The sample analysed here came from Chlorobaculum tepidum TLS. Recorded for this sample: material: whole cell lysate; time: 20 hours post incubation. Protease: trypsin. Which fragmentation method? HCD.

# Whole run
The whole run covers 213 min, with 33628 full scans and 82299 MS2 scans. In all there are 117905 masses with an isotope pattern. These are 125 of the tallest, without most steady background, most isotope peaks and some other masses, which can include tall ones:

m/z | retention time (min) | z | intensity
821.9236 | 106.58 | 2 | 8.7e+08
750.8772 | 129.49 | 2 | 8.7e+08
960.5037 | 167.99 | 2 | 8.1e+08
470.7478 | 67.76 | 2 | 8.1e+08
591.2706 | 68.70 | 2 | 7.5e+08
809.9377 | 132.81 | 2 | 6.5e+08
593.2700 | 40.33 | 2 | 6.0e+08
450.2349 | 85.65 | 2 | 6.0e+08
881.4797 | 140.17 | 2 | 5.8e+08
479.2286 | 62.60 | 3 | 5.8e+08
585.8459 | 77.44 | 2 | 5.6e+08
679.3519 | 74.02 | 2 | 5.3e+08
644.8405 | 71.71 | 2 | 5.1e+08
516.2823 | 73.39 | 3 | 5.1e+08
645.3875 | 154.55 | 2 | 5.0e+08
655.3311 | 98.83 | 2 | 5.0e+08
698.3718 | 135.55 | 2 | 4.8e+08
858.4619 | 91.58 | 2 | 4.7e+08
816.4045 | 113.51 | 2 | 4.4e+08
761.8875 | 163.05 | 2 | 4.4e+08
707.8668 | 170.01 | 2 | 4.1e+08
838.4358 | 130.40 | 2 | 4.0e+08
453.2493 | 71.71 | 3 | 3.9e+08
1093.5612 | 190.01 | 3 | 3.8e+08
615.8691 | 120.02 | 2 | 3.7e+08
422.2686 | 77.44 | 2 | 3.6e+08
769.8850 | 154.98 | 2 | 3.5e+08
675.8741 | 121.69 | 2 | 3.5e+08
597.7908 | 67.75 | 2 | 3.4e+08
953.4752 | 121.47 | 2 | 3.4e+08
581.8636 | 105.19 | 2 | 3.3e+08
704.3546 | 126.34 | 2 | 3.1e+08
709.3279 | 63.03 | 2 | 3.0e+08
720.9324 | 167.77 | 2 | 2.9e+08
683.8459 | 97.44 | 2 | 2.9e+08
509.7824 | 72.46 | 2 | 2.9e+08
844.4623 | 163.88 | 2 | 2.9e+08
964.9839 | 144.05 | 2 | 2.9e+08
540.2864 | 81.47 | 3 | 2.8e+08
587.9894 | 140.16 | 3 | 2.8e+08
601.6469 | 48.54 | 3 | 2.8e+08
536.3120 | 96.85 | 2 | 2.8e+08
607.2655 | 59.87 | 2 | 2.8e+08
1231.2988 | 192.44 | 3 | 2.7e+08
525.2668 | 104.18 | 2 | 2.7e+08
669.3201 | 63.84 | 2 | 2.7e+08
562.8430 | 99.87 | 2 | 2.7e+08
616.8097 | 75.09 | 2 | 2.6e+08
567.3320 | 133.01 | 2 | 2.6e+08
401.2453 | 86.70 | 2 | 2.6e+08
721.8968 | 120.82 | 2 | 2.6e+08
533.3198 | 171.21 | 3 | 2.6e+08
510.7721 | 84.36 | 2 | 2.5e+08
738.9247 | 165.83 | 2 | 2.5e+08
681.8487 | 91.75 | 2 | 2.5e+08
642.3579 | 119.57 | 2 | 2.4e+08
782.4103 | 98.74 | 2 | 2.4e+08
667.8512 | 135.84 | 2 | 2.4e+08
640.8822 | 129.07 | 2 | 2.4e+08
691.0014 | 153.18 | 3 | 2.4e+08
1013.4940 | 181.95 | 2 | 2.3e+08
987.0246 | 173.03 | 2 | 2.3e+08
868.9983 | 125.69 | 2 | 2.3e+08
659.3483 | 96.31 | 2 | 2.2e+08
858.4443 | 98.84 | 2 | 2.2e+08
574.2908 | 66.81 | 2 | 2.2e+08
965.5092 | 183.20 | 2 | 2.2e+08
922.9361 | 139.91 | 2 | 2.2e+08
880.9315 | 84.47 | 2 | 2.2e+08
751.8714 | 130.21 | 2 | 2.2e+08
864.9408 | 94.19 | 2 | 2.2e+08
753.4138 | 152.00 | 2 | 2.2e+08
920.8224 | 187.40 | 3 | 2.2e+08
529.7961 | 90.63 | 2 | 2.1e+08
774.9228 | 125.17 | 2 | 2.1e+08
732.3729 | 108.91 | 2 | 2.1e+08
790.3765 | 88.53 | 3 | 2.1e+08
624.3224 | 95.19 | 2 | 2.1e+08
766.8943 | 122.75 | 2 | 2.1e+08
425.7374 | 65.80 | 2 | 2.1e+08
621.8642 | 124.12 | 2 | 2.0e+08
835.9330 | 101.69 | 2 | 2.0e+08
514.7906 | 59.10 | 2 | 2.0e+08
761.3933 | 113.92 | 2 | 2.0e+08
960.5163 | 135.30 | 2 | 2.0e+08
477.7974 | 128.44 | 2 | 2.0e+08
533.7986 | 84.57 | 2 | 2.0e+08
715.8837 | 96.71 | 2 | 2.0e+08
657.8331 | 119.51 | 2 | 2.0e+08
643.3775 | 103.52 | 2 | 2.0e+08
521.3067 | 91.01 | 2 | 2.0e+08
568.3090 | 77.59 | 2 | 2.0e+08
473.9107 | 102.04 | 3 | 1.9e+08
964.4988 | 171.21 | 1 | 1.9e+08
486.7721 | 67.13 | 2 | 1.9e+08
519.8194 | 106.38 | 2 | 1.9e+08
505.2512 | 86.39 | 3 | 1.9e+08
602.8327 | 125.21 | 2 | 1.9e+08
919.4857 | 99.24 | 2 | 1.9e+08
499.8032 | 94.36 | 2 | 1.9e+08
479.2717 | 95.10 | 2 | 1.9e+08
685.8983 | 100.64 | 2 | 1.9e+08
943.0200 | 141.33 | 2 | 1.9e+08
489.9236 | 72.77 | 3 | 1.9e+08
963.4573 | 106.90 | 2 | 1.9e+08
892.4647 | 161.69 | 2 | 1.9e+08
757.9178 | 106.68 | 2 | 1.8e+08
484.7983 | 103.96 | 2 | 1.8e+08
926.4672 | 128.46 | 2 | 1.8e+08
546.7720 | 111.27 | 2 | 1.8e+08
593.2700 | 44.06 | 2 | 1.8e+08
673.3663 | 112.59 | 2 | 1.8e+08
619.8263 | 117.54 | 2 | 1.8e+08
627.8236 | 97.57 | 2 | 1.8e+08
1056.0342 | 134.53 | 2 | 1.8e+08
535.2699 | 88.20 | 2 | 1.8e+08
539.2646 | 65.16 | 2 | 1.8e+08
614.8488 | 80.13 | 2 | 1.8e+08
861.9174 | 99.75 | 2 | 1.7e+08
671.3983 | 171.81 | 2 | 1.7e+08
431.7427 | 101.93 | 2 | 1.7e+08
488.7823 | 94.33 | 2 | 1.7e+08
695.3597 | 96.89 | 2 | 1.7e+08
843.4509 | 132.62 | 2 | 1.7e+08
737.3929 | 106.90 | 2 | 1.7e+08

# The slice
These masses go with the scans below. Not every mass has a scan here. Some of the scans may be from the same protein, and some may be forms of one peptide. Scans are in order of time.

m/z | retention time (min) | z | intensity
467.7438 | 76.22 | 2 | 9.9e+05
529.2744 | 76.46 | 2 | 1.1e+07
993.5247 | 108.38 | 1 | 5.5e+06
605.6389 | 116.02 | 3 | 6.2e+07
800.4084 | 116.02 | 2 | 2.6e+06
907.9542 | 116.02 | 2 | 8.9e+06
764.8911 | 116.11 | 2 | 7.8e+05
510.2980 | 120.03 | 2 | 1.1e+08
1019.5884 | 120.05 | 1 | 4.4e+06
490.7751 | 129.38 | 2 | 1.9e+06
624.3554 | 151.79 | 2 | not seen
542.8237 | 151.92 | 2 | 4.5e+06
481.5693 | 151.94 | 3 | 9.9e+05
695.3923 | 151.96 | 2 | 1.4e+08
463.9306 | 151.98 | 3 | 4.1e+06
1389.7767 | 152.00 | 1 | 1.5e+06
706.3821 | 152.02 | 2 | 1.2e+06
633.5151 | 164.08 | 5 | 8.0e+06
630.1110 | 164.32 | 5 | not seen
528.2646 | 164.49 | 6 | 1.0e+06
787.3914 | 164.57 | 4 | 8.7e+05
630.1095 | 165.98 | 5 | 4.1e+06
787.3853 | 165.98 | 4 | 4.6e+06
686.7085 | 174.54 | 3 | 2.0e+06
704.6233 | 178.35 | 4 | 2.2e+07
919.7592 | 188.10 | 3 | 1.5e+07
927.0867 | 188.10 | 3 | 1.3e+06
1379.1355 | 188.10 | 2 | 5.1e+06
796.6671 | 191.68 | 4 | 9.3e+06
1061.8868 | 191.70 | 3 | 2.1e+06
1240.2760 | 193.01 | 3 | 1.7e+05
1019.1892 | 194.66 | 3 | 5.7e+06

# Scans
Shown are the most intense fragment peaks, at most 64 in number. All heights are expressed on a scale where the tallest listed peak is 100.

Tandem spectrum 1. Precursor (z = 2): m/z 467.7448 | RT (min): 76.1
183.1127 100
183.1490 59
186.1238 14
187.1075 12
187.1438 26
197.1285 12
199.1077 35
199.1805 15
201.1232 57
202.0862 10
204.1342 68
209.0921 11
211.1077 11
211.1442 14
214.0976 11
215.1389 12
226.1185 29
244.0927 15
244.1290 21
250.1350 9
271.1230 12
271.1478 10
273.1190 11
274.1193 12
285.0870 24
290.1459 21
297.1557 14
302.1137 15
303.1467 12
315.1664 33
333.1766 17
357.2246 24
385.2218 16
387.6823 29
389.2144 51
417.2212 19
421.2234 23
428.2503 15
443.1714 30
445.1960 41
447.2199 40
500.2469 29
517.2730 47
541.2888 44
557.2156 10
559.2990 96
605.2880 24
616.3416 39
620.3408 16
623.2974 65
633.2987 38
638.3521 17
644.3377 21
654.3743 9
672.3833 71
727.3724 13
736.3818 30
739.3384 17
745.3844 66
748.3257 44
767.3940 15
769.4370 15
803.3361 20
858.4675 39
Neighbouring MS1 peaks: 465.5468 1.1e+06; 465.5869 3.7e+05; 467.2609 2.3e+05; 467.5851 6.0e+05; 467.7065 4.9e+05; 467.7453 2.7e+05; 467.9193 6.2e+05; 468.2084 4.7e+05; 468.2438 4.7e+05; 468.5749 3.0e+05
Sequence: TPIW(ox)VM(ox)R
Assignment confidence: possible, 40%
Identified fragments:
- y4-CH4SO, 559.30
- y5-CH4SO, 672.38
- y4, 623.30
- b2, 199.11
- y5, 736.38
- y3-CH4SO, 357.22
- y4-H2O, 605.29
- y3, 421.22
- y6 2+, 417.22
- y6-CH4SO 2+, 385.22
- y6-CH4SO, 769.44

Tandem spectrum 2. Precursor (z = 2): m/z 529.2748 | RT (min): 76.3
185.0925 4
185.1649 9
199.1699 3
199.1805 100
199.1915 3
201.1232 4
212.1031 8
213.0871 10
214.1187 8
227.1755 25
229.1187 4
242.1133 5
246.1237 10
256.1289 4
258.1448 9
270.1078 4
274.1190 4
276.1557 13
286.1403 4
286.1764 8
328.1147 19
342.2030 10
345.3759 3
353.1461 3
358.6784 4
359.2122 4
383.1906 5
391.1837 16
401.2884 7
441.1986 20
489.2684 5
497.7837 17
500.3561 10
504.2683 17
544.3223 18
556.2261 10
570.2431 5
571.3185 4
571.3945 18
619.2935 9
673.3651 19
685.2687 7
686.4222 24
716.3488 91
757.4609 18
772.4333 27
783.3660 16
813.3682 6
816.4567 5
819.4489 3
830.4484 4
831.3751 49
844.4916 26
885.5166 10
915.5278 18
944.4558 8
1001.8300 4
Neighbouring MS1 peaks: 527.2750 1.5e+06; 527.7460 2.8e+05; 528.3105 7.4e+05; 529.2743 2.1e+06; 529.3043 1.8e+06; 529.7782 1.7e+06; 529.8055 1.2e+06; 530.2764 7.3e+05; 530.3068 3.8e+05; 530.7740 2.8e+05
Sequence: LIDPDIDEK
Assignment confidence: confident, 99%
Identified fragments:
- a2, 199.18
- y6, 716.35
- y7, 831.38
- b2, 227.18
- internal-IDPD, 441.20
- internal-DPD, 328.11
- y4, 504.27
- y3, 391.18
- y2, 276.16
- internal-DP, 213.09
- b3, 342.20
- y2-H2O, 258.14
- y5, 619.29
- y8, 944.46
- y7-H2O, 813.37
- internal-PDIDE, 570.24
- internal-ID, 229.12
- y6 2+, 358.68
- internal-ID-CO, 201.12
- internal-DP-CO, 185.09
Likely also present: TAIVEGIAQR [z=2] - b3 286.18, y5 544.32, y6 673.37, y7 772.43, y8 885.52

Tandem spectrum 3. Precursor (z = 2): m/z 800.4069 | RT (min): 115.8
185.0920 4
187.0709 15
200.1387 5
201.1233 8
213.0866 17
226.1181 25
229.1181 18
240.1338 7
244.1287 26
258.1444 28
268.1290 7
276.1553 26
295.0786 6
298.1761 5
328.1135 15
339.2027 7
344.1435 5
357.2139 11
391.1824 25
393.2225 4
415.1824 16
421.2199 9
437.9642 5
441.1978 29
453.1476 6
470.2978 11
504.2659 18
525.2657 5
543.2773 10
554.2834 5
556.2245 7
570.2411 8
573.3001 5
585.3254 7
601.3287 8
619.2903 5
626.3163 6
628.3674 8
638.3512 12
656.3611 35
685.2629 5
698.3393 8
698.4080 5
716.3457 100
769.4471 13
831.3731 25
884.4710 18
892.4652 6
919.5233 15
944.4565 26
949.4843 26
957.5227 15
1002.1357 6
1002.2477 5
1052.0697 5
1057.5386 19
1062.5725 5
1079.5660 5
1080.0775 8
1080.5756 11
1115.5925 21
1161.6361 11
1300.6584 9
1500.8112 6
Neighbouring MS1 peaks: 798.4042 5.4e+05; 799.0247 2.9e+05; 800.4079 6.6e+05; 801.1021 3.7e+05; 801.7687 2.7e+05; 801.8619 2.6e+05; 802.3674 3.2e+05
Relative to scan 2, the neutral mass is about 542.26 Da heavier. Shared peaks include that scan's y2, y3, y4, y5, y6, y7 and y8. Moved by the same mass: that scan's b2 to 769.45 (b7 here), b3 to 884.47 (b8 here).
Sequence: ADIDKLIDPDIDEK
Assignment confidence: confident, 99%
Identified fragments:
- y6, 716.35
- b6, 656.36
- internal-IDPD, 441.20
- y2-H2O, 258.14
- y8, 944.46
- y2, 276.16
- internal-DK, 244.13
- y3, 391.18
- y7, 831.37
- y9, 1057.54
- b8, 884.47
- internal-DI, 229.12
- y4, 504.27
- internal-DP, 213.09
- b4, 415.18
- internal-DPD, 328.11
- b2, 187.07
- b7, 769.45
- b6-H2O, 638.35
- internal-IDKL, 470.30
- internal-IDK, 357.21
- b5, 543.28
- y11, 1300.66
- a6, 628.37
- internal-DI-CO, 201.12
- internal-PDIDE, 570.24
- y6-H2O, 698.34
- y5, 619.29
- b5-H2O, 525.27
- internal-DID, 344.14
- internal-DP-CO, 185.09

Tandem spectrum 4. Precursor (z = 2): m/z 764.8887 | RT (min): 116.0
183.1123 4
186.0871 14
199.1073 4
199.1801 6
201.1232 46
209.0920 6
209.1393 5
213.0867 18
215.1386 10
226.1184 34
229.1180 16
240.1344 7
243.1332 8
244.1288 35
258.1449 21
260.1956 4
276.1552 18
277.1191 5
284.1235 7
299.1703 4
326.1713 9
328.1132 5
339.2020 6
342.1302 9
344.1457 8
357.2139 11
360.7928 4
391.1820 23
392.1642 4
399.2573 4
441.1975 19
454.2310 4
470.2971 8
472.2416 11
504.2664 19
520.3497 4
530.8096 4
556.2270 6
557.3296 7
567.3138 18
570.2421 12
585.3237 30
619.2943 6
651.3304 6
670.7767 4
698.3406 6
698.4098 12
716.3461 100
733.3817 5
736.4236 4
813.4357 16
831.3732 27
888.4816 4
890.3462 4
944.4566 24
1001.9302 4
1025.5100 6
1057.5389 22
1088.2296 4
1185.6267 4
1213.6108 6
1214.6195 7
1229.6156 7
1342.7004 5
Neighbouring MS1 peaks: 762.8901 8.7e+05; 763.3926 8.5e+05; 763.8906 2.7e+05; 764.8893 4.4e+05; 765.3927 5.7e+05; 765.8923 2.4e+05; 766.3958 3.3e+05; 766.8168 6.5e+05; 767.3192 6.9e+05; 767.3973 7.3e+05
Compared with scan 3, the neutral mass is about 71.04 Da lighter. Recurring here: scan 3's y2, y3, y4, y5, y6, y7, y8 and y9. Moved by the same mass: scan 3's b4 to 344.15 (b3 here), b5 to 472.24 (b4 here), b6 to 585.32 (b5 here), b7 to 698.41 (b6 here), b8 to 813.44 (b7 here).
Sequence: DIDKLIDPDIDEK
Assignment confidence: confident, 99%
Identified fragments:
- y6, 716.35
- a2, 201.12
- internal-DK, 244.13
- b5, 585.32
- y7, 831.37
- y8, 944.46
- y3, 391.18
- y9, 1057.54
- y2-H2O, 258.14
- internal-IDPD, 441.20
- y4, 504.27
- internal-DP, 213.09
- b5-H2O, 567.31
- y2, 276.16
- b2, 229.12
- b7, 813.44
- b6, 698.41
- internal-PDIDE, 570.24
- internal-IDK, 357.21
- b4, 472.24
- internal-IDP, 326.17
- b3, 344.15
- internal-IDKL, 470.30
- a5, 557.33
- b9, 1025.51
- y6-H2O, 698.34
- y5, 619.29
- internal-DPD, 328.11
- y10, 1185.63
- b4-H2O, 454.23

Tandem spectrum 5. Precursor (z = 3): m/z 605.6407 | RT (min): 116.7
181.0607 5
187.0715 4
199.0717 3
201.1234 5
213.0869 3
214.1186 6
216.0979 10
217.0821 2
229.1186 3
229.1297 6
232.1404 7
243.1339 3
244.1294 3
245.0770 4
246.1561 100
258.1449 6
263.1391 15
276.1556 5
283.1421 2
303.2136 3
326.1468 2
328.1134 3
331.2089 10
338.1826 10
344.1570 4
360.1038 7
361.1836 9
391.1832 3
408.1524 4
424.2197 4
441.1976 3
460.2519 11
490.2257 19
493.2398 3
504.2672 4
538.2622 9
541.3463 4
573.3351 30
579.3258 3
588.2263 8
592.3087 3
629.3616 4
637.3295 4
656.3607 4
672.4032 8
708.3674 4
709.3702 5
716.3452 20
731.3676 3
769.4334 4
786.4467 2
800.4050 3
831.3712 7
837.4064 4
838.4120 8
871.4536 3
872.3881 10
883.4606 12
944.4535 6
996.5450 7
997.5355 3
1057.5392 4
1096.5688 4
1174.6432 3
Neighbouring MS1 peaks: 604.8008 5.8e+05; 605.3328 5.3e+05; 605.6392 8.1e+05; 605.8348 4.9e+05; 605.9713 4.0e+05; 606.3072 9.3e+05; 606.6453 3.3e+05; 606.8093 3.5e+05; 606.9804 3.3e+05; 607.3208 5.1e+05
Against scan 3, the neutral mass is about 215.10 Da heavier. The two peak together, so the shorter may have broken off the longer in the ion source. Shared peaks include that scan's y2, y3, y4, y6, y7, y8 and y9. Moved by the same mass: scan 3's b6 to 871.45 (b8 here).
Sequence: SQADIDKLIDPDIDEK
Assignment confidence: confident, 99%
Identified fragments:
- y6, 716.35
- b2, 216.10
- y7, 831.37
- y2-H2O, 258.14
- y8, 944.45
- y2, 276.16
- y4, 504.27
- y9, 1057.54
- b2-NH3, 199.07
- y3, 391.18
- b8, 871.45
- y14 2+, 800.41

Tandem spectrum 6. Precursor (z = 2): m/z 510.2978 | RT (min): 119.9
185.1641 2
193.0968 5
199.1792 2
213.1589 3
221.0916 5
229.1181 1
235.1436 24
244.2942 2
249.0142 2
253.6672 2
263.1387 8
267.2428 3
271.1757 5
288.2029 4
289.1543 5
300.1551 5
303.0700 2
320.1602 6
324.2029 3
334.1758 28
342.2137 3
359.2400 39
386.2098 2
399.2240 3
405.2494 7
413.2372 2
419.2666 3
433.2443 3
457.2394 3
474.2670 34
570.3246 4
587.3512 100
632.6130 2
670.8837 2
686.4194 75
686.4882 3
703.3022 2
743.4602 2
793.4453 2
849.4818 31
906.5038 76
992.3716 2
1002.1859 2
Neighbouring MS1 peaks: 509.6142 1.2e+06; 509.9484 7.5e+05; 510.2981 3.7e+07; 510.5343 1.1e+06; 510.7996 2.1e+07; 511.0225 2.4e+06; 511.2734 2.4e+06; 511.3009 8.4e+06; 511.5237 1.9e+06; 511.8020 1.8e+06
Sequence: LGYVLDAIR
Assignment confidence: confident, 99%
Identified fragments:
- y5, 587.35
- y8, 906.50
- y6, 686.42
- y3, 359.24
- y4, 474.27
- y7, 849.48
- b3, 334.18
- internal-YV-CO, 235.14
- internal-YV, 263.14
- a4, 405.25
- internal-GYV, 320.16
- internal-LDA, 300.16
- internal-GY-CO, 193.10
- y2-NH3, 271.18
- internal-GY, 221.09
- y2, 288.20
- y5-NH3, 570.32
- y3-NH3, 342.21
- internal-VL, 213.16
- internal-VLDA, 399.22
- b4, 433.24
- y4-NH3, 457.24
- internal-LDAI, 413.24
- internal-VL-CO, 185.16
- internal-LD, 229.12

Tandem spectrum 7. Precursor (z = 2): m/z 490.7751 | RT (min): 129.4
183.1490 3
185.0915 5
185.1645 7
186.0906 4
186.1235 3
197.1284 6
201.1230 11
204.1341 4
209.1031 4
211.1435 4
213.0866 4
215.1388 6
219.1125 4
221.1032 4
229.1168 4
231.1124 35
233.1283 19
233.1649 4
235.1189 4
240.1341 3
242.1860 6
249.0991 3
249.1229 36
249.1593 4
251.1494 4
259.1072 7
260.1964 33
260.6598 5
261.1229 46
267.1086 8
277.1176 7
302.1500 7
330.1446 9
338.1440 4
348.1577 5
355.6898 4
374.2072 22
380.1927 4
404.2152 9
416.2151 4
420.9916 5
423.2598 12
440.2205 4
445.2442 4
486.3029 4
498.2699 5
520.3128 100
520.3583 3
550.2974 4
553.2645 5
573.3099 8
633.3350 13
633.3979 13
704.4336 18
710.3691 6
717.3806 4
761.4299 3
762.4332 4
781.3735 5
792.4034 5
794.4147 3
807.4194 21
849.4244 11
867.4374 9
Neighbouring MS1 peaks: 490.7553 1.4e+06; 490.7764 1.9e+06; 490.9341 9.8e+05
Sequence: EFALPYIK
Assignment confidence: confident, 99%
Identified fragments:
- y4, 520.31
- a2, 249.12
- y2, 260.20
- internal-LPY, 374.21
- y6, 704.43
- y5, 633.40
- y3, 423.26
- b3-H2O, 330.14
- b2-H2O, 259.11
- b2, 277.12
- y2-H2O, 242.19
- b3, 348.16
- y4 2+, 260.66
- internal-ALPY, 445.24

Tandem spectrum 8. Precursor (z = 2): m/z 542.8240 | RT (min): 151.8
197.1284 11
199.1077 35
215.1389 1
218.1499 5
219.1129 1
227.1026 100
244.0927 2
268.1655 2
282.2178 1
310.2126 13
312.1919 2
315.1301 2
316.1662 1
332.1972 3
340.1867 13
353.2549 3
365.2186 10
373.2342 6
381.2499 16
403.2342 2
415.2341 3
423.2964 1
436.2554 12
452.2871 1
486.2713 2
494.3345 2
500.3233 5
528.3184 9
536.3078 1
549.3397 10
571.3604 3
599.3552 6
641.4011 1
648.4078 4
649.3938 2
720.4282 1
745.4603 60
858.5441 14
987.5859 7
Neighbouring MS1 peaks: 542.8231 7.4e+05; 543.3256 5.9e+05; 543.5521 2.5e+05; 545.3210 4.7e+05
Sequence: PEIPVIAFAK
Assignment confidence: confident, 99%
Identified fragments:
- b2, 227.10
- y7, 745.46
- a2, 199.11
- internal-PVIA, 381.25
- y8, 858.54
- internal-IPV, 310.21
- b3, 340.19
- y4, 436.26
- internal-PV, 197.13
- y3, 365.22
- y5, 549.34
- internal-PVIAF, 528.32
- y9, 987.59
- internal-PVIAFA, 599.36
- y7 2+, 373.23
- y2, 218.15
- y6, 648.41
- internal-IAF, 332.20
- internal-IAFA, 403.23
- a3, 312.19
- b6, 649.39
- b7, 720.43
- b5, 536.31
- internal-AF, 219.11
- internal-IPVI, 423.30

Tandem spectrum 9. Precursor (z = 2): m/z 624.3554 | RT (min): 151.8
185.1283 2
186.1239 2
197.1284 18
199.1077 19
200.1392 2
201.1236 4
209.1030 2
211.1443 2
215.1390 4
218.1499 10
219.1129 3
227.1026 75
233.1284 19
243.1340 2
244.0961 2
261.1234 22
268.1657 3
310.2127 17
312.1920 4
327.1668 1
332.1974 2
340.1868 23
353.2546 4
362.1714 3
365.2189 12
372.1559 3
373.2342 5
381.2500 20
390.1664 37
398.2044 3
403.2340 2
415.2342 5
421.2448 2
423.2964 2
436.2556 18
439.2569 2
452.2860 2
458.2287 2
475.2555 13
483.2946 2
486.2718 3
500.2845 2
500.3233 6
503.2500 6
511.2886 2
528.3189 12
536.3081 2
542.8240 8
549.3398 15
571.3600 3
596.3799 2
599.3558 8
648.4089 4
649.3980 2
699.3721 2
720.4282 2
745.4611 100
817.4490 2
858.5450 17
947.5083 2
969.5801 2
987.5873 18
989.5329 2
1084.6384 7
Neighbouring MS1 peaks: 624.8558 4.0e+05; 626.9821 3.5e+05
Against scan 8, this peptide measures about 163.06 Da heavier. Recurring here: scan 8's y3, y4, y5, y6, y7, y7 2+, y8 and y9. Moved by the same mass: that scan's b2 to 390.17 (b3 here), b3 to 503.25 (b4 here), b5 to 699.37 (b6 here).
Sequence: YPEIPVIAFAK
Assignment confidence: confident, 99%
Identified fragments:
- y7, 745.46
- internal-PE, 227.10
- b3, 390.17
- internal-PEI, 340.19
- b2, 261.12
- internal-PVIA, 381.25
- a2, 233.13
- internal-PE-CO, 199.11
- y4, 436.26
- internal-PV, 197.13
- y9, 987.59
- y8, 858.55
- internal-IPV, 310.21
- y5, 549.34
- a4, 475.26
- y3, 365.22
- internal-PVIAF, 528.32
- y2, 218.15
- internal-PVIAFA, 599.36
- y10 2+, 542.82
- y10, 1084.64
- b4, 503.25
- y7 2+, 373.23
- y6, 648.41
- internal-EI-CO, 215.14
- y2-NH3, 201.12
- b3-H2O, 372.16
- a3, 362.17
- internal-AF, 219.11
- internal-PEIPV, 536.31
- internal-IAFA, 403.23
- b6, 699.37
- internal-IAF, 332.20
- y2-H2O, 200.14
- internal-IP, 211.14
- y9-H2O, 969.58
- internal-EI, 243.13
- internal-EIPV, 439.26
- internal-IA, 185.13
- internal-IPVI, 423.30

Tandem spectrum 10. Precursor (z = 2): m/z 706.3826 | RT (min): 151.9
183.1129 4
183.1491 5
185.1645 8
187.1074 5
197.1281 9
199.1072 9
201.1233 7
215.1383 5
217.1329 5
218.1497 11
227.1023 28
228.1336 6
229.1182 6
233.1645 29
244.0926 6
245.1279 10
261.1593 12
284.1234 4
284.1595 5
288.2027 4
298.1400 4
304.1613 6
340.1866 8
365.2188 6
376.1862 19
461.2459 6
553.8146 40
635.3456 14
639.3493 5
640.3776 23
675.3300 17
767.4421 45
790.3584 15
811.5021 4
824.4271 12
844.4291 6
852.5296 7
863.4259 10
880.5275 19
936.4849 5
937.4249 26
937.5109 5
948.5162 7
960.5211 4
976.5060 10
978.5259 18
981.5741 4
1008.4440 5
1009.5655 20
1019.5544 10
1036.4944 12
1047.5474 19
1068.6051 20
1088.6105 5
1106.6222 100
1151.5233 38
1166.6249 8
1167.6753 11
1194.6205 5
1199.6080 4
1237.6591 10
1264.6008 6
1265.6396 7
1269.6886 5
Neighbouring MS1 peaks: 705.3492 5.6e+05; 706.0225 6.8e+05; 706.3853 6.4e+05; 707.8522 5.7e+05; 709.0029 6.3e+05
Sequence: no peptide assigned

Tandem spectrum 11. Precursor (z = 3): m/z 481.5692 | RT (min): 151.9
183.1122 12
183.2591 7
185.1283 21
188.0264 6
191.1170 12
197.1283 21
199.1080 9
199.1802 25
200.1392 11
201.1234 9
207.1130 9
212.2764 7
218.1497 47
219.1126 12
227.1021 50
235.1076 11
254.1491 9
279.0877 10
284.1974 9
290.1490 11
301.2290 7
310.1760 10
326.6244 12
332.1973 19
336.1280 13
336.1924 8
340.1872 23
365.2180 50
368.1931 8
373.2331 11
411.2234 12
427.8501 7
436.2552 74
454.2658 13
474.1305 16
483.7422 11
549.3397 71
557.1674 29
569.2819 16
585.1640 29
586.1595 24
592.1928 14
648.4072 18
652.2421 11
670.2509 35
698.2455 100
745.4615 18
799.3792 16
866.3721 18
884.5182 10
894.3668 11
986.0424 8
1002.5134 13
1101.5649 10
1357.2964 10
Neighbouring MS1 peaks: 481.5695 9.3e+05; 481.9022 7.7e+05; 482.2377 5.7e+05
Against scan 9, the neutral mass is about 194.99 Da heavier. Shared peaks include that scan's y2, y3, y4, y5, y6, y7 and y7 2+.
Sequence: AAYPEIPVIAFAK with an iron(III) ion in place of three protons (+52.911 Da) (unlocalised)
Assignment confidence: probable, 90%
Identified fragments:
- y4, 436.26
- y5, 549.34
- y3, 365.22
- y2, 218.15
- internal-IA, 185.13
- internal-PV, 197.13
- internal-IAF, 332.20
- y7, 745.46
- y6, 648.41
- y10 2+, 569.28
- internal-AF, 219.11
- internal-AF-CO, 191.12
- y3 2+, 183.11
- internal-AFA, 290.15
- y7 2+, 373.23
- internal-AY, 235.11
- y2-H2O, 200.14
- internal-VIA, 284.20
- internal-AY-CO, 207.11
- y2-NH3, 201.12

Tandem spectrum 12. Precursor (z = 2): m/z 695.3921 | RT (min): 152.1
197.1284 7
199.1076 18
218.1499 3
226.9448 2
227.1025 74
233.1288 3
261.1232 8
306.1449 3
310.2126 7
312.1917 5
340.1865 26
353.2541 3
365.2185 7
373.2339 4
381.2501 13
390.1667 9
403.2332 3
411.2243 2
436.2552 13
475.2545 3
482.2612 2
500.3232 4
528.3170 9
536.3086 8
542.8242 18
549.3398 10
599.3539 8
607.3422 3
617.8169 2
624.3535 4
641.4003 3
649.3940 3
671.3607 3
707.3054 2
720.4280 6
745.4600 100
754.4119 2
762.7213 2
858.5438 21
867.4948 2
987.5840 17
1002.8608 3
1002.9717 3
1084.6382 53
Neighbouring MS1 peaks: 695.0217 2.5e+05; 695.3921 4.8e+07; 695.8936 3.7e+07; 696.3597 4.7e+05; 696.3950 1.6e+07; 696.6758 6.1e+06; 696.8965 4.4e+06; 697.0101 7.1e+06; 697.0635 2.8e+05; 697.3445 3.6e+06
Compared with scan 11, the neutral mass is about 52.92 Da lighter. Recurring here: scan 11's y2, y3, y4, y5, y7 and y7 2+. Moved by the same mass, divided by the ion's charge: scan 11's y10 2+ to 542.82.
Sequence: AAYPEIPVIAFAK
Assignment confidence: confident, 99%
Identified fragments:
- y7, 745.46
- internal-PE, 227.10
- y10, 1084.64
- internal-PEI, 340.19
- y8, 858.54
- y10 2+, 542.82
- internal-PE-CO, 199.11
- y9, 987.58
- internal-PVIA, 381.25
- y4, 436.26
- y5, 549.34
- internal-YPE, 390.17
- internal-PVIAF, 528.32
- internal-YP, 261.12
- internal-PEIPV, 536.31
- internal-PVIAFA, 599.35
- internal-IPV, 310.21
- internal-PV, 197.13
- y3, 365.22
- y7 2+, 373.23
- y11 2+, 624.35
- b3, 306.14
- internal-YP-CO, 233.13
- y2, 218.15
- internal-PEIPVI, 649.39
- internal-IAFA, 403.23

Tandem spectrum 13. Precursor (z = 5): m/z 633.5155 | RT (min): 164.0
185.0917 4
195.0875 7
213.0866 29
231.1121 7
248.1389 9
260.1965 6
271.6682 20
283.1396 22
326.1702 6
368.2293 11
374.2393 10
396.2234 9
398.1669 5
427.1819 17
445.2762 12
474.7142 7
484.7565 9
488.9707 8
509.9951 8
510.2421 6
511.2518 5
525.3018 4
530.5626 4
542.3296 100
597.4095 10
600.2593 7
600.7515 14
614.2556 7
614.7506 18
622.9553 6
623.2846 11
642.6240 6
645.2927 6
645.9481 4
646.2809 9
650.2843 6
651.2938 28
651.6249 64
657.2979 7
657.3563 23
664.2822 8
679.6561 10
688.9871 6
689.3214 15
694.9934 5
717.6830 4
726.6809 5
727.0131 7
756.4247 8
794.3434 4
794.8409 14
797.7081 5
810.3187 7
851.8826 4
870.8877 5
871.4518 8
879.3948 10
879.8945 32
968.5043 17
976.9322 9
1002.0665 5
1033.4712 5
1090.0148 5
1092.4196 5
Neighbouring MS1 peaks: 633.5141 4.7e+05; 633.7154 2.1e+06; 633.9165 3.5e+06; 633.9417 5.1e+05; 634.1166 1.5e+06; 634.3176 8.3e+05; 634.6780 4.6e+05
Sequence: QFGQHNDHSGHVFNLGHGILPDVDPANLK
Assignment confidence: probable, 90%
Identified fragments:
- y5, 542.33
- b16-NH3 2+, 879.89
- internal-PD, 213.09
- y6, 657.36
- internal-PAN, 283.14
- y5 2+, 271.67
- b11-NH3 2+, 614.75
- internal-PDVD, 427.18
- y9, 968.50
- b14-NH3 2+, 794.84
- y4, 445.28
- b16-H2O 2+, 879.39
- y3, 374.24
- b18-NH3 2+, 976.93
- y9 2+, 484.76
- a2, 248.14
- internal-PANL, 396.22
- b12-NH3 2+, 664.28
- y7, 756.42
- y8, 871.45
- b7-NH3, 810.32
- internal-GH, 195.09
- b18 3+, 657.30
- b11-H2O 2+, 614.26
- internal-LPD, 326.17
- y2, 260.20
- internal-DPAN, 398.17
- b19-NH3 2+, 1033.47
- b19 3+, 694.99
- b20-NH3 2+, 1090.01
- y5-NH3, 525.30
- internal-PD-CO, 185.09
- b14-H2O 2+, 794.34

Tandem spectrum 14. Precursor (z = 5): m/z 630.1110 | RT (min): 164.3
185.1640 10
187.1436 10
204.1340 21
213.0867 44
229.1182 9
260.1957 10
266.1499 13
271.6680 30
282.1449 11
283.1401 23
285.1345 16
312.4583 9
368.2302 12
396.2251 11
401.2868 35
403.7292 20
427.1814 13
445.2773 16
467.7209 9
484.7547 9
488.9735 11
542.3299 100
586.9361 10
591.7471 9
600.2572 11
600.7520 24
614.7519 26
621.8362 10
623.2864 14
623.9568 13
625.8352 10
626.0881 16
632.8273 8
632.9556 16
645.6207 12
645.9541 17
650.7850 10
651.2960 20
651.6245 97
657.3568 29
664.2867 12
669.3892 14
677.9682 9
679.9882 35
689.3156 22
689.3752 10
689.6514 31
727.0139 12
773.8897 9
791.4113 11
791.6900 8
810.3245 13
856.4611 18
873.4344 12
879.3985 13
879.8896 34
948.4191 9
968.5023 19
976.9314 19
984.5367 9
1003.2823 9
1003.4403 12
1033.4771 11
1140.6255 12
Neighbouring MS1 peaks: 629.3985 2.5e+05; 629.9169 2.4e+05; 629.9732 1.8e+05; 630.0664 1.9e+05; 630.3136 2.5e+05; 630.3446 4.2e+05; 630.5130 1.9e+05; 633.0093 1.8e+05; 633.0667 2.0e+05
Relative to scan 13, the neutral mass is about 17.02 Da lighter. Shared peaks include scan 13's y2, y4, y5, y5 2+, y6, y9 and y9 2+. Shifted by that mass, divided by the ion's charge: scan 13's b18 3+ to 651.62, b19 3+ to 689.32.
Sequence: (pyro)-QFGQHNDHSGHVFNLGHGILPDVDPANLK
Assignment confidence: probable, 90%
Identified fragments:
- y5, 542.33
- b18 3+, 651.62
- internal-PD, 213.09
- b16 2+, 879.89
- b19 3+ iso1, 689.65
- y5 2+, 271.67
- y6, 657.36
- b11 2+, 614.75
- internal-PAN, 283.14
- b19 3+, 689.32
- b18 2+, 976.93
- y9, 968.50
- y4, 445.28
- internal-PDVD, 427.18
- b7, 810.32
- b12 2+, 664.29
- b20 3+, 727.01
- b19 2+, 1033.48
- internal-PANL, 396.23
- y2, 260.20
- b16 3+, 586.94
- y9 2+, 484.75
- b17 2+, 948.42

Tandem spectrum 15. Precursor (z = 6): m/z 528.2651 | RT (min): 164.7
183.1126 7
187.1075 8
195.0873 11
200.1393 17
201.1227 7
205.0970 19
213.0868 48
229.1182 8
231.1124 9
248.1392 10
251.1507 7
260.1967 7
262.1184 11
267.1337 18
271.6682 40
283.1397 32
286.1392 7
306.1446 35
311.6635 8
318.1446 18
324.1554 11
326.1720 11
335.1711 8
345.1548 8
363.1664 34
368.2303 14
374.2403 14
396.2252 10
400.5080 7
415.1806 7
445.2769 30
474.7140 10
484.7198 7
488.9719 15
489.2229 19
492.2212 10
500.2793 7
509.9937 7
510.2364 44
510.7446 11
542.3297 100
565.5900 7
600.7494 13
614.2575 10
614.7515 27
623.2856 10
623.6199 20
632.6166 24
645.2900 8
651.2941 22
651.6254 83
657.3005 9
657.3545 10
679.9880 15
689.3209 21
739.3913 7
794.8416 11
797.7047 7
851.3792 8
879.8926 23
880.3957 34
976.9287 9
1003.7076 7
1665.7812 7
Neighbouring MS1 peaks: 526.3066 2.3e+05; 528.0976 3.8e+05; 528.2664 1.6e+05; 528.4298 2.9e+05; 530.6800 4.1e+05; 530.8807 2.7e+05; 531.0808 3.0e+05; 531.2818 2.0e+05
Sequence: QFGQHNDHSGHVFNLGHGILPDVDPANLK picked at isotope +1
Assignment confidence: possible, 55%
Identified fragments:
- y5, 542.33
- y5 2+, 271.67
- b16-NH3 2+ iso1, 880.40
- internal-PAN, 283.14
- y4, 445.28
- b11-NH3 2+, 614.75
- b16-NH3 2+, 879.89
- y3, 374.24
- internal-LPD, 326.17
- b14-NH3 2+, 794.84
- b11-H2O 2+, 614.26
- internal-PANL, 396.23
- a2, 248.14
- y6, 657.35
- b18-NH3 2+, 976.93
- b18 3+, 657.30
- b15-NH3 2+, 851.38
- y7-NH3, 739.39
- y2, 260.20

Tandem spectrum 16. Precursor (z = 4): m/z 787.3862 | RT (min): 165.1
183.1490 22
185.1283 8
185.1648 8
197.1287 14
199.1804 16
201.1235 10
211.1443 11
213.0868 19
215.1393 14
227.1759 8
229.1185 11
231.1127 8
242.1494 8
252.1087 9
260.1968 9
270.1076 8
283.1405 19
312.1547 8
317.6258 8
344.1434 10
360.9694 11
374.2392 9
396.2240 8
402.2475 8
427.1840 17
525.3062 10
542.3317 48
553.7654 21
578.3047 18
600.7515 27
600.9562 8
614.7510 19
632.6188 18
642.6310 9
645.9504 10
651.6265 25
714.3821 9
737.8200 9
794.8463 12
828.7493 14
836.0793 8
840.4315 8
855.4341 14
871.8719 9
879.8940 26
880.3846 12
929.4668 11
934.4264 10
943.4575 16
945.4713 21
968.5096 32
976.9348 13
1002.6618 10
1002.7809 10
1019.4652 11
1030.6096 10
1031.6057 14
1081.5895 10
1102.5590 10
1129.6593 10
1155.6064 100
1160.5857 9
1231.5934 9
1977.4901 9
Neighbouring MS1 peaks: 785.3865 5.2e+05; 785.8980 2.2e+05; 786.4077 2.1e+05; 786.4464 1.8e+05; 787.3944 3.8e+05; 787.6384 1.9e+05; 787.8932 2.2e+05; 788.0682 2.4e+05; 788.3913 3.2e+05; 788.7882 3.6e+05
The same neutral mass as scan 14, at another charge. Shared peaks include scan 14's b11 2+, b16 2+, b18 2+, b18 3+, y2, y5 and y9.
Sequence: (pyro)-QFGQHNDHSGHVFNLGHGILPDVDPANLK
Assignment confidence: probable, 90%
Identified fragments:
- y5, 542.33
- y9, 968.51
- b16 2+, 879.89
- b18 3+, 651.63
- internal-PAN, 283.14
- b11 2+, 614.75
- b17 3+, 632.62
- internal-PDVD, 427.18
- b18 2+, 976.93
- b14 2+, 794.85
- y10, 1081.59
- y5-NH3, 525.31
- y2, 260.20
- y14-H2O 2+, 714.38
- y3, 374.24
- internal-GHG, 252.11
- b13 2+, 737.82
- a2, 231.11
- internal-PANL, 396.22
- internal-PDV, 312.15

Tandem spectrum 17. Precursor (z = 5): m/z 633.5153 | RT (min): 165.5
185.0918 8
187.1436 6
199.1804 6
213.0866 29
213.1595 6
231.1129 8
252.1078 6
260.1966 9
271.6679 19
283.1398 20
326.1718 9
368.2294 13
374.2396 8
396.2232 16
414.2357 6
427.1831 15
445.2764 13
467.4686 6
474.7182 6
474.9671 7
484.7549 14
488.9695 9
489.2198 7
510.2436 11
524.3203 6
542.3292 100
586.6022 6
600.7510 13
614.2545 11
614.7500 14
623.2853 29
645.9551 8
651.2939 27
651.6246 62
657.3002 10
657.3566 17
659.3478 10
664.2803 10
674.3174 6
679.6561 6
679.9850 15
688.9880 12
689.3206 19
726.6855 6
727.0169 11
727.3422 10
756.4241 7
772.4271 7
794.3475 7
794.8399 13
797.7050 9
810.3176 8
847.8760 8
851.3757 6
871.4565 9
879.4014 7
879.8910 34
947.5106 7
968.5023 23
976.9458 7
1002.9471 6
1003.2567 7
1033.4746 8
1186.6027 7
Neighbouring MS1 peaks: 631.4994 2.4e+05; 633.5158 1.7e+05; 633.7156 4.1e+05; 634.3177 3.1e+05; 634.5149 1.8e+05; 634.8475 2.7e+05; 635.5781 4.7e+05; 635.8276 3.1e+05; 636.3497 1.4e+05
Same precursor as scan 13, but 2 min later. Shared peaks include scan 13's y4, y5, y5 2+, y6, y7, y8, y9 and y9 2+.
Sequence: QFGQHNDHSGHVFNLGHGILPDVDPANLK
Assignment confidence: probable, 90%
Identified fragments:
- y5, 542.33
- b16-NH3 2+, 879.89
- internal-PD, 213.09
- y9, 968.50
- internal-PAN, 283.14
- y5 2+, 271.67
- y6, 657.36
- internal-PANL, 396.22
- internal-PDVD, 427.18
- b11-NH3 2+, 614.75
- y9 2+, 484.75
- b14-NH3 2+, 794.84
- y4, 445.28
- b11-H2O 2+, 614.25
- b12-NH3 2+, 664.28
- b18 3+, 657.30
- internal-LPD, 326.17
- y8, 871.46
- y2, 260.20
- internal-PD-CO, 185.09
- b7-NH3, 810.32
- b19-NH3 2+, 1033.47
- y3, 374.24
- b16-H2O 2+, 879.40
- b14-H2O 2+, 794.35
- y7, 756.42
- b15-NH3 2+, 851.38
- internal-HN, 252.11

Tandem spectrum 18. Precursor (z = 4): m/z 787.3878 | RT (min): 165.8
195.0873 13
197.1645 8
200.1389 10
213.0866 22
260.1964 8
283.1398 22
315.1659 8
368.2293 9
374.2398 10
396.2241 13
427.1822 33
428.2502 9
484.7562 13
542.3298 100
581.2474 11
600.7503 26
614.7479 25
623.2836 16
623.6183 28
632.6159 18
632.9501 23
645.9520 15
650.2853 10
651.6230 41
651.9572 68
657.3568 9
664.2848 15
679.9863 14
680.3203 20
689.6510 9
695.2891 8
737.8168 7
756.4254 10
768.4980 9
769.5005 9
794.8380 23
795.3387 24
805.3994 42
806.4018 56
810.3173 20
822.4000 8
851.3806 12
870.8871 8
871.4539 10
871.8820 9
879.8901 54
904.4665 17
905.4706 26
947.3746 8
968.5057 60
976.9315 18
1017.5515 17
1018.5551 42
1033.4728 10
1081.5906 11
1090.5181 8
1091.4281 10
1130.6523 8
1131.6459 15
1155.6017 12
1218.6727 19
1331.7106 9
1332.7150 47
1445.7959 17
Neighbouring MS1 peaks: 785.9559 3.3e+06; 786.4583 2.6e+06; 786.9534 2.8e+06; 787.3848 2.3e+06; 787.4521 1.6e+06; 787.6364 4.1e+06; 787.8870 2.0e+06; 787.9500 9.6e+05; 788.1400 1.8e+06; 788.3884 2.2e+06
The same neutral mass as scan 14, in a different charge state. The peaks in common include that scan's b18 2+, b18 3+, b19 2+, y2, y5, y6, y9 and y9 2+.
Sequence: (pyro)-QFGQHNDHSGHVFNLGHGILPDVDPANLK
Assignment confidence: confident, 99%
Identified fragments:
- y5, 542.33
- b18 3+ iso1, 651.96
- y9, 968.51
- b16 2+, 879.89
- b18 3+, 651.62
- internal-PDVD, 427.18
- b11 2+, 614.75
- b14 2+ iso1, 795.34
- b17 3+ iso1, 632.95
- b14 2+, 794.84
- internal-PAN, 283.14
- internal-PD, 213.09
- b7, 810.32
- b18 2+, 976.93
- b17 3+, 632.62
- b12 2+, 664.28
- internal-PANL, 396.22
- y9 2+, 484.76
- internal-GH, 195.09
- b15 2+, 851.38
- y10, 1081.59
- b5, 581.25
- y7, 756.43
- y3, 374.24
- b19 2+, 1033.47
- y8, 871.45
- b10, 1091.43
- y6, 657.36
- y4-NH3, 428.25
- b6, 695.29
- b8, 947.37
- y2, 260.20
- b16-H2O 2+, 870.89
- b13 2+, 737.82

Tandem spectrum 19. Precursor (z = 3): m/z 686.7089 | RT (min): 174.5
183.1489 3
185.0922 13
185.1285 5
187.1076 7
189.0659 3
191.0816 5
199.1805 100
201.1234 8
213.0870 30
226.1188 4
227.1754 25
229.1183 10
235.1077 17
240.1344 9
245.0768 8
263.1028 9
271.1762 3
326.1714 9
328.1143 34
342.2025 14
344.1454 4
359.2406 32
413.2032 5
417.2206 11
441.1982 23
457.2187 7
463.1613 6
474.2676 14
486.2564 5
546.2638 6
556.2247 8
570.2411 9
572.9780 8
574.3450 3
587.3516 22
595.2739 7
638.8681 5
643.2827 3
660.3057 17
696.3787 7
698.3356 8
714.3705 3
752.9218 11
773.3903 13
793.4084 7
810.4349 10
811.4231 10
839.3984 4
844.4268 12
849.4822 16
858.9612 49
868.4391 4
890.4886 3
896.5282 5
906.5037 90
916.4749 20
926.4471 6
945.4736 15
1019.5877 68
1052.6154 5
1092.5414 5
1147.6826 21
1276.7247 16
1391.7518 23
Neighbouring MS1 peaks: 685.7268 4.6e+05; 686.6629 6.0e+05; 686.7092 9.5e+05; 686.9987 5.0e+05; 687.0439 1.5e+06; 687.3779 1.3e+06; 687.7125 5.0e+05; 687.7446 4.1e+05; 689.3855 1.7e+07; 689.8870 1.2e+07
Compared with scan 2, the neutral mass is about 1000.57 Da heavier. Recurring here: scan 2's b2 and b3. Moved by the same mass, divided by the ion's charge: that scan's y2 to 1276.72 (y11 here), y3 to 1391.75 (y12 here), y6 2+ to 858.96 (y15 2+ here).
Sequence: LIDPDIDEKLGYVLDAIR
Assignment confidence: confident, 99%
Identified fragments:
- a2, 199.18
- y8, 906.50
- y9, 1019.59
- y15 2+, 858.96
- internal-DPD, 328.11
- y3, 359.24
- internal-DP, 213.09
- b2, 227.18
- y12, 1391.75
- internal-IDPD, 441.20
- y5, 587.35
- y10, 1147.68
- y16 2+, 916.47
- y7, 849.48
- y11, 1276.72
- y4, 474.27
- b3, 342.20
- internal-DP-CO, 185.09
- y13 2+, 752.92
- y14 2+, 810.43
- internal-ID, 229.12
- internal-IDP, 326.17
- internal-PDIDE, 570.24
- internal-ID-CO, 201.12
- internal-PDIDEK, 698.34
- y15 3+, 572.98
- internal-DE, 245.08
- y12 2+, 696.38
- internal-IDEK, 486.26
- internal-AI, 185.13
- y11 2+, 638.87
- internal-DID, 344.15
- y10 2+, 574.35
- y2-NH3, 271.18

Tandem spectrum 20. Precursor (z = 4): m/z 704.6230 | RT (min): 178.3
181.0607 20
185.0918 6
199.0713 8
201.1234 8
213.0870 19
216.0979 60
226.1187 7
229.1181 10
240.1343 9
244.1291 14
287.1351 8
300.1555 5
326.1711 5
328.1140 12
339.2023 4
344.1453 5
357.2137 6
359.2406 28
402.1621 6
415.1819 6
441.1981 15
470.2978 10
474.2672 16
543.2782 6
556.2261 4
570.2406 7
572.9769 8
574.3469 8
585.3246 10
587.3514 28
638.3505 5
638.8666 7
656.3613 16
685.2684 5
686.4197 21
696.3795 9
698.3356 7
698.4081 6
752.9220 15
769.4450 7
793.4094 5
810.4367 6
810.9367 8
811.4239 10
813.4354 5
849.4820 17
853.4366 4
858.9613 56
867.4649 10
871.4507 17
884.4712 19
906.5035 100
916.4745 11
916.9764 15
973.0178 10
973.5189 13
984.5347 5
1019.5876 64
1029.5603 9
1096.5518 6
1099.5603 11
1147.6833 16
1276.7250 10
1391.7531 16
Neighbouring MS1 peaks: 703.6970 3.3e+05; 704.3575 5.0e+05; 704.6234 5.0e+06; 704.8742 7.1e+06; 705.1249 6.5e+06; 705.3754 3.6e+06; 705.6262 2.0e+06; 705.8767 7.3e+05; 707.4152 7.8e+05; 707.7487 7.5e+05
Compared with scan 19, the neutral mass is about 757.36 Da heavier. Recurring here: that scan's y11 2+, y12, y12 2+, y13 2+, y14 2+, y15 2+, y15 3+ and y16 2+. Moved by the same mass: that scan's b2 to 984.53 (b9 here), b3 to 1099.56 (b10 here).
Sequence: SQADIDKLIDPDIDEKLGYVLDAIR
Assignment confidence: confident, 99%
Identified fragments:
- y8, 906.50
- y9, 1019.59
- b2, 216.10
- y15 2+, 858.96
- y5, 587.35
- y3, 359.24
- y6, 686.42
- internal-DP, 213.09
- y7, 849.48
- b8, 871.45
- y10, 1147.68
- y4, 474.27
- y12, 1391.75
- y16 2+ iso1, 916.98
- internal-IDPD, 441.20
- y13 2+, 752.92
- internal-DK, 244.13
- y17 2+ iso1, 973.52
- internal-DPD, 328.11
- y16 2+, 916.47
- b10, 1099.56
- internal-DI, 229.12
- y17 2+, 973.02
- y23 3+, 867.46
- y11, 1276.73
- internal-IDKL, 470.30
- y12 2+, 696.38
- y18 2+, 1029.56
- y10 2+, 574.35
- b3, 287.14
- y14 2+ iso1, 810.94
- b2-NH3, 199.07
- y15 3+, 572.98
- internal-DI-CO, 201.12
- internal-PDIDEK, 698.34
- y11 2+, 638.87
- internal-PDIDE, 570.24
- internal-IDK, 357.21
- y14 2+, 810.44
- b4, 402.16
- internal-ADID, 415.18
- internal-DP-CO, 185.09
- internal-IDP, 326.17
- b9, 984.53
- internal-ADI, 300.16
- internal-DID, 344.15
- b8-H2O, 853.44

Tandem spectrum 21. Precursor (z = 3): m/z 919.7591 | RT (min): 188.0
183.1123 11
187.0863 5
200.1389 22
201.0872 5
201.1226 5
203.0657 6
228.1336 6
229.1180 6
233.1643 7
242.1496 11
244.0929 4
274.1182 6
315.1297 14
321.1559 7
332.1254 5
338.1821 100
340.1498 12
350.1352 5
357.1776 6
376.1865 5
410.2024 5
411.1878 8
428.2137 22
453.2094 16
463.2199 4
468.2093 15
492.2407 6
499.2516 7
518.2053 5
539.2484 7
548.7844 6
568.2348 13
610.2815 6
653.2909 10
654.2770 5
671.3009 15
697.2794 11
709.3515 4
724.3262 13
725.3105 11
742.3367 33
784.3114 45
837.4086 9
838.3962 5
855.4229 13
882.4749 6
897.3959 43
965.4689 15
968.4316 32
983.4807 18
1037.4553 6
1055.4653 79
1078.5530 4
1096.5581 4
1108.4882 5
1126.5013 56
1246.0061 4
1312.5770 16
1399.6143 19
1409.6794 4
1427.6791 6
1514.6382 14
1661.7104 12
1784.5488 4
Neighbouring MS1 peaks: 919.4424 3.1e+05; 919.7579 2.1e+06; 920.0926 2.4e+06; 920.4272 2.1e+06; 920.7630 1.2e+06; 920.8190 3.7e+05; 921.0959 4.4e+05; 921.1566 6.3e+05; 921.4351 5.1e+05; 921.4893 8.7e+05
Sequence: QVEAGADAIQIFDSWASALSEDDYR
Assignment confidence: confident, 99%
Identified fragments:
- y2, 338.18
- y9, 1055.47
- y10, 1126.50
- y6, 784.31
- y7, 897.40
- b8, 742.34
- y8, 968.43
- a2, 200.14
- b4, 428.21
- y12, 1399.61
- b10, 983.48
- y3, 453.21
- y11, 1312.58
- b10-H2O, 965.47
- b7, 671.30
- b5-NH3, 468.21
- y13, 1514.64
- internal-AGAD, 315.13
- b9, 855.42
- b8-H2O, 724.33
- y4, 568.23
- y14, 1661.71
- b3-NH3, 340.15
- internal-IQ, 242.15
- y5, 697.28
- internal-LS-H2O, 183.11
- b8-NH3, 725.31
- b7-H2O, 653.29
- b9-H2O, 837.41
- b4-NH3, 411.19
- y2-NH3, 321.16
- b6-NH3, 539.25
- b14-H2O, 1427.68
- b2, 228.13
- internal-DS, 203.07
- internal-VE, 229.12
- internal-SW, 274.12
- y9-H2O, 1037.46
- b3, 357.18
- internal-LS, 201.12
- internal-EA, 201.09
- b9-NH3, 838.40
- internal-IFD, 376.19
- y10-H2O, 1108.49
- b4-H2O, 410.20
- b7-NH3, 654.28
- internal-FDS-H2O, 332.13
- internal-FDS, 350.14
- b11, 1096.56
- internal-IFDS, 463.22
- b11-H2O, 1078.55
- internal-GAD, 244.09

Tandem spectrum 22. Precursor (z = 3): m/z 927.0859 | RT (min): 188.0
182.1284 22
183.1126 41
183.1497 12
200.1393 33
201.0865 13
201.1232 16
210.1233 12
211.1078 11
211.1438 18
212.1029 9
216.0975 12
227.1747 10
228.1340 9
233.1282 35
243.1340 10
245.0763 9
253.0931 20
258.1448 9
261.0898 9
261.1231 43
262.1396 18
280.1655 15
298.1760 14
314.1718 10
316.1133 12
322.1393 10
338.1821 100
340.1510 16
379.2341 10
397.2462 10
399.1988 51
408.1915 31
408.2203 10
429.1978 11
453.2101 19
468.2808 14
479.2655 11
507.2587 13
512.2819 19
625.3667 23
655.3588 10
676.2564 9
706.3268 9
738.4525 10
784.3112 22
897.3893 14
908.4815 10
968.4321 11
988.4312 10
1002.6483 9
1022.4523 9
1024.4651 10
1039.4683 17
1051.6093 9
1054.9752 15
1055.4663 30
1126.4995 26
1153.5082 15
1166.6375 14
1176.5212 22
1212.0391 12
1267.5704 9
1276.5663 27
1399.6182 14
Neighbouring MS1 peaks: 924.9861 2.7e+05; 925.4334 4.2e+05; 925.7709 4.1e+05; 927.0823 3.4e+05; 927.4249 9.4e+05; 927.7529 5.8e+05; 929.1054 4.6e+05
Compared with scan 21, this peptide measures about 21.98 Da heavier. Shared peaks include scan 21's y2, y3, y6, y7, y8, y9, y10 and y12.
Sequence: QVEAGADAIQIFDSWASALSEDDYR plus a sodium ion in place of a proton (+21.982 Da), site not determined
Assignment confidence: probable, 90%
Identified fragments:
- y2, 338.18
- a2, 200.14
- y9, 1055.47
- y23 2+, 1276.57
- y10, 1126.50
- y6, 784.31
- y21 2+, 1176.52
- y3, 453.21
- b3-NH3, 340.15
- y18 2+, 1054.98
- y7, 897.39
- y12, 1399.62
- y22 2+, 1212.04
- b2-H2O, 210.12
- y8, 968.43
- b2-NH3, 211.11
- b2, 228.13
- y23-H2O 2+, 1267.57

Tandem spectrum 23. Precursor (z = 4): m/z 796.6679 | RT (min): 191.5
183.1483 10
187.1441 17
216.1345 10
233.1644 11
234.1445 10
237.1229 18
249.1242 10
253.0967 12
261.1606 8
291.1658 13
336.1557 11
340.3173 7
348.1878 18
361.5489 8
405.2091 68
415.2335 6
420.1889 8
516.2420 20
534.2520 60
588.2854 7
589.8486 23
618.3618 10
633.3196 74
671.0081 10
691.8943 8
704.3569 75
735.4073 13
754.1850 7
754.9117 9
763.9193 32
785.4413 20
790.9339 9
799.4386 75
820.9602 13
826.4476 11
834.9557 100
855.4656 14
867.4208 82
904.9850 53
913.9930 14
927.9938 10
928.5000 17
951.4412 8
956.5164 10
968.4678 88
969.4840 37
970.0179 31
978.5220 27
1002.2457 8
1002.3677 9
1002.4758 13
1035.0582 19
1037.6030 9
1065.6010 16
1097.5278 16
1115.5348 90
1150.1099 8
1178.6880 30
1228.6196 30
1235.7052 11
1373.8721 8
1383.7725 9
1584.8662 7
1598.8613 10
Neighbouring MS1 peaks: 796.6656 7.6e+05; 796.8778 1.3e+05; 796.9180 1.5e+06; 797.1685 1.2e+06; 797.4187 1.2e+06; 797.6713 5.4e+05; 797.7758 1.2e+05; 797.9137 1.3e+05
Sequence: KELNDRVPLIGFSGAAWTLFTYAVEGGGSK
Assignment confidence: confident, 99%
Identified fragments:
- b16 2+, 834.96
- y11, 1115.53
- y10, 968.47
- y9, 867.42
- y8, 704.36
- b15 2+, 799.44
- y7, 633.32
- y5, 405.21
- y6, 534.25
- b14 2+, 763.92
- y12, 1228.62
- b10, 1178.69
- b18 2+, 978.52
- b10 2+, 589.85
- y6-H2O, 516.24
- b19 2+, 1035.06
- y4, 348.19
- b17 2+ iso1, 928.50
- y11-H2O, 1097.53
- b9, 1065.60
- b7, 855.47
- b13 2+, 735.41
- y3, 291.17
- internal-TYA, 336.16
- b11, 1235.71
- b16-NH3 2+, 826.45
- internal-LF-CO, 233.16
- b17 2+, 927.99
- b11 2+, 618.36
- y2, 234.14
- y2-H2O, 216.13
- internal-FT, 249.12
- a9, 1037.60
- b14-H2O 2+, 754.91
- b12 2+, 691.89
- internal-LF, 261.16
- b21-H2O 2+, 1150.11
- y10-NH3, 951.44

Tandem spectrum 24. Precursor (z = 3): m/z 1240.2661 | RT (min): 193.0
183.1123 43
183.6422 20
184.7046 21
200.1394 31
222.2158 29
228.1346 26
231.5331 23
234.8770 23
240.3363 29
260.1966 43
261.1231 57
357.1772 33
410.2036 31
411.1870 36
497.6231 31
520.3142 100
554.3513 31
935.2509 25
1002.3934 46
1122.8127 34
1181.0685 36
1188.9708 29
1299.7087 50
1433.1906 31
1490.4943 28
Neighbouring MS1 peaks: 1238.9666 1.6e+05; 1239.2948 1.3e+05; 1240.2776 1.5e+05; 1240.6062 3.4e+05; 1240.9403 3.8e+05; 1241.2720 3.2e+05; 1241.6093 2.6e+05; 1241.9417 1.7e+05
Relative to scan 21, this peptide measures about 961.52 Da heavier. The peaks in common include that scan's b2 and b3. Shifted by that mass: scan 21's y2 to 1299.71 (y10 here).
Sequence: QVEAGADAIQIFDSWASALSEDDYREFALPYIK
Assignment confidence: possible, 60%
Identified fragments:
- y4, 520.31
- internal-PY, 261.12
- y10, 1299.71
- y2, 260.20
- y20 2+, 1181.07
- b4-NH3, 411.19
- b3, 357.18
- b4-H2O, 410.20
- a2, 200.14
- b2, 228.13

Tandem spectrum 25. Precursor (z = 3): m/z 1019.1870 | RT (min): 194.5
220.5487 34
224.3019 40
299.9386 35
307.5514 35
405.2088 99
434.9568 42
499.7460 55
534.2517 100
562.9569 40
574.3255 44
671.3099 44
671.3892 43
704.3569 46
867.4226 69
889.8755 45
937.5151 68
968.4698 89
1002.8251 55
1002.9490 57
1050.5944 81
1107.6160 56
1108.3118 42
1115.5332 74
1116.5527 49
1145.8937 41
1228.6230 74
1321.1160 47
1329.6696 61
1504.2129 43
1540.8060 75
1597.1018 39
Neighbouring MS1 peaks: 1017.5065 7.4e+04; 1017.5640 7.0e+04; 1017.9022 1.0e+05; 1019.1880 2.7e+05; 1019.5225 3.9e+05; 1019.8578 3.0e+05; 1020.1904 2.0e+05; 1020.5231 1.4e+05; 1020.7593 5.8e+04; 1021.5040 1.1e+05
Compared with scan 23, the neutral mass is about 128.10 Da lighter. Shared peaks include that scan's y5, y6, y8, y9, y10, y11 and y12. Shifted by that mass: scan 23's b9 to 937.52 (b8 here), b10 to 1050.59 (b9 here), b11 to 1107.62 (b10 here).
Sequence: ELNDRVPLIGFSGAAWTLFTYAVEGGGSK
Assignment confidence: probable, 90%
Identified fragments:
- y6, 534.25
- y5, 405.21
- y10, 968.47
- b9, 1050.59
- b15, 1540.81
- y11, 1115.53
- y12, 1228.62
- y9, 867.42
- b8, 937.52
- y13, 1329.67
- b10, 1107.62
- y8, 704.36

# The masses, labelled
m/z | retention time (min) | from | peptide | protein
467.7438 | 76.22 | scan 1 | TPIW(ox)VM(ox)R (only a guess) | hemE, if the peptide is right
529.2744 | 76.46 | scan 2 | LIDPDIDEK | hemE
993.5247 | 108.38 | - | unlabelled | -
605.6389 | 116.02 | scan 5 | SQADIDKLIDPDIDEK | hemE
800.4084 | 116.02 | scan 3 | ADIDKLIDPDIDEK | hemE
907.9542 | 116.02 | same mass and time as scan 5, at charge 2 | SQADIDKLIDPDIDEK | hemE
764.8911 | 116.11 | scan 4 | DIDKLIDPDIDEK | hemE
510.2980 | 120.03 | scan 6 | LGYVLDAIR | hemE
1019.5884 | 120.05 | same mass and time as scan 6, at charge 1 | LGYVLDAIR | hemE
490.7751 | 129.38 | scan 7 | EFALPYIK | hemE
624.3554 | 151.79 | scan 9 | YPEIPVIAFAK | hemE
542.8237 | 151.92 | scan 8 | PEIPVIAFAK | hemE
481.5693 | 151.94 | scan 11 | AAYPEIPVIAFAK with an iron(III) ion in place of three protons (+52.911 Da) (unlocalised) | hemE
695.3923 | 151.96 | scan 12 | AAYPEIPVIAFAK | hemE
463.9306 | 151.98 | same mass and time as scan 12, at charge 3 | AAYPEIPVIAFAK | hemE
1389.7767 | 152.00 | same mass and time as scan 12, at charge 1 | AAYPEIPVIAFAK | hemE
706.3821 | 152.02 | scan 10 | unlabelled | -
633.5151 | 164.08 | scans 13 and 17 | QFGQHNDHSGHVFNLGHGILPDVDPANLK | hemE
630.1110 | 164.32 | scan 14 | (pyro)-QFGQHNDHSGHVFNLGHGILPDVDPANLK | hemE
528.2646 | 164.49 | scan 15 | QFGQHNDHSGHVFNLGHGILPDVDPANLK picked at isotope +1 (uncertain) | hemE, if the peptide is right
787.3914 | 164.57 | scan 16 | (pyro)-QFGQHNDHSGHVFNLGHGILPDVDPANLK | hemE
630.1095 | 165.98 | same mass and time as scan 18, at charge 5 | (pyro)-QFGQHNDHSGHVFNLGHGILPDVDPANLK | hemE
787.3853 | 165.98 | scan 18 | (pyro)-QFGQHNDHSGHVFNLGHGILPDVDPANLK | hemE
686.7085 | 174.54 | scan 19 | LIDPDIDEKLGYVLDAIR | hemE
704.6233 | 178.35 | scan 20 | SQADIDKLIDPDIDEKLGYVLDAIR | hemE
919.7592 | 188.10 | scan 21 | QVEAGADAIQIFDSWASALSEDDYR | hemE
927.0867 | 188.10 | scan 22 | QVEAGADAIQIFDSWASALSEDDYR with a sodium ion in place of a proton (+21.982 Da); the site is not settled | hemE
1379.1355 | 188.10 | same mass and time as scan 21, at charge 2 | QVEAGADAIQIFDSWASALSEDDYR | hemE
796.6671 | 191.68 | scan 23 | KELNDRVPLIGFSGAAWTLFTYAVEGGGSK | hemE
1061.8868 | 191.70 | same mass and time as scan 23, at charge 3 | KELNDRVPLIGFSGAAWTLFTYAVEGGGSK | hemE
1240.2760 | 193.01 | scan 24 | QVEAGADAIQIFDSWASALSEDDYREFALPYIK (uncertain) | hemE, if the peptide is right
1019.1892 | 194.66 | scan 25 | ELNDRVPLIGFSGAAWTLFTYAVEGGGSK | hemE

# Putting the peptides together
- Scans 2, 3, 4, 5, 6, 7, 8, 9, 11, 12, 13, 14, 16, 17, 18, 19, 20, 21, 22, 23 and 25: 15 peptides of Uroporphyrinogen decarboxylase (hemE, Q8KAW2). These scans cover residues 102-126, 130-159, 193-225, 233-245 and 309-337 of its 351 residues. Scans 1, 15 and 24 may belong here too.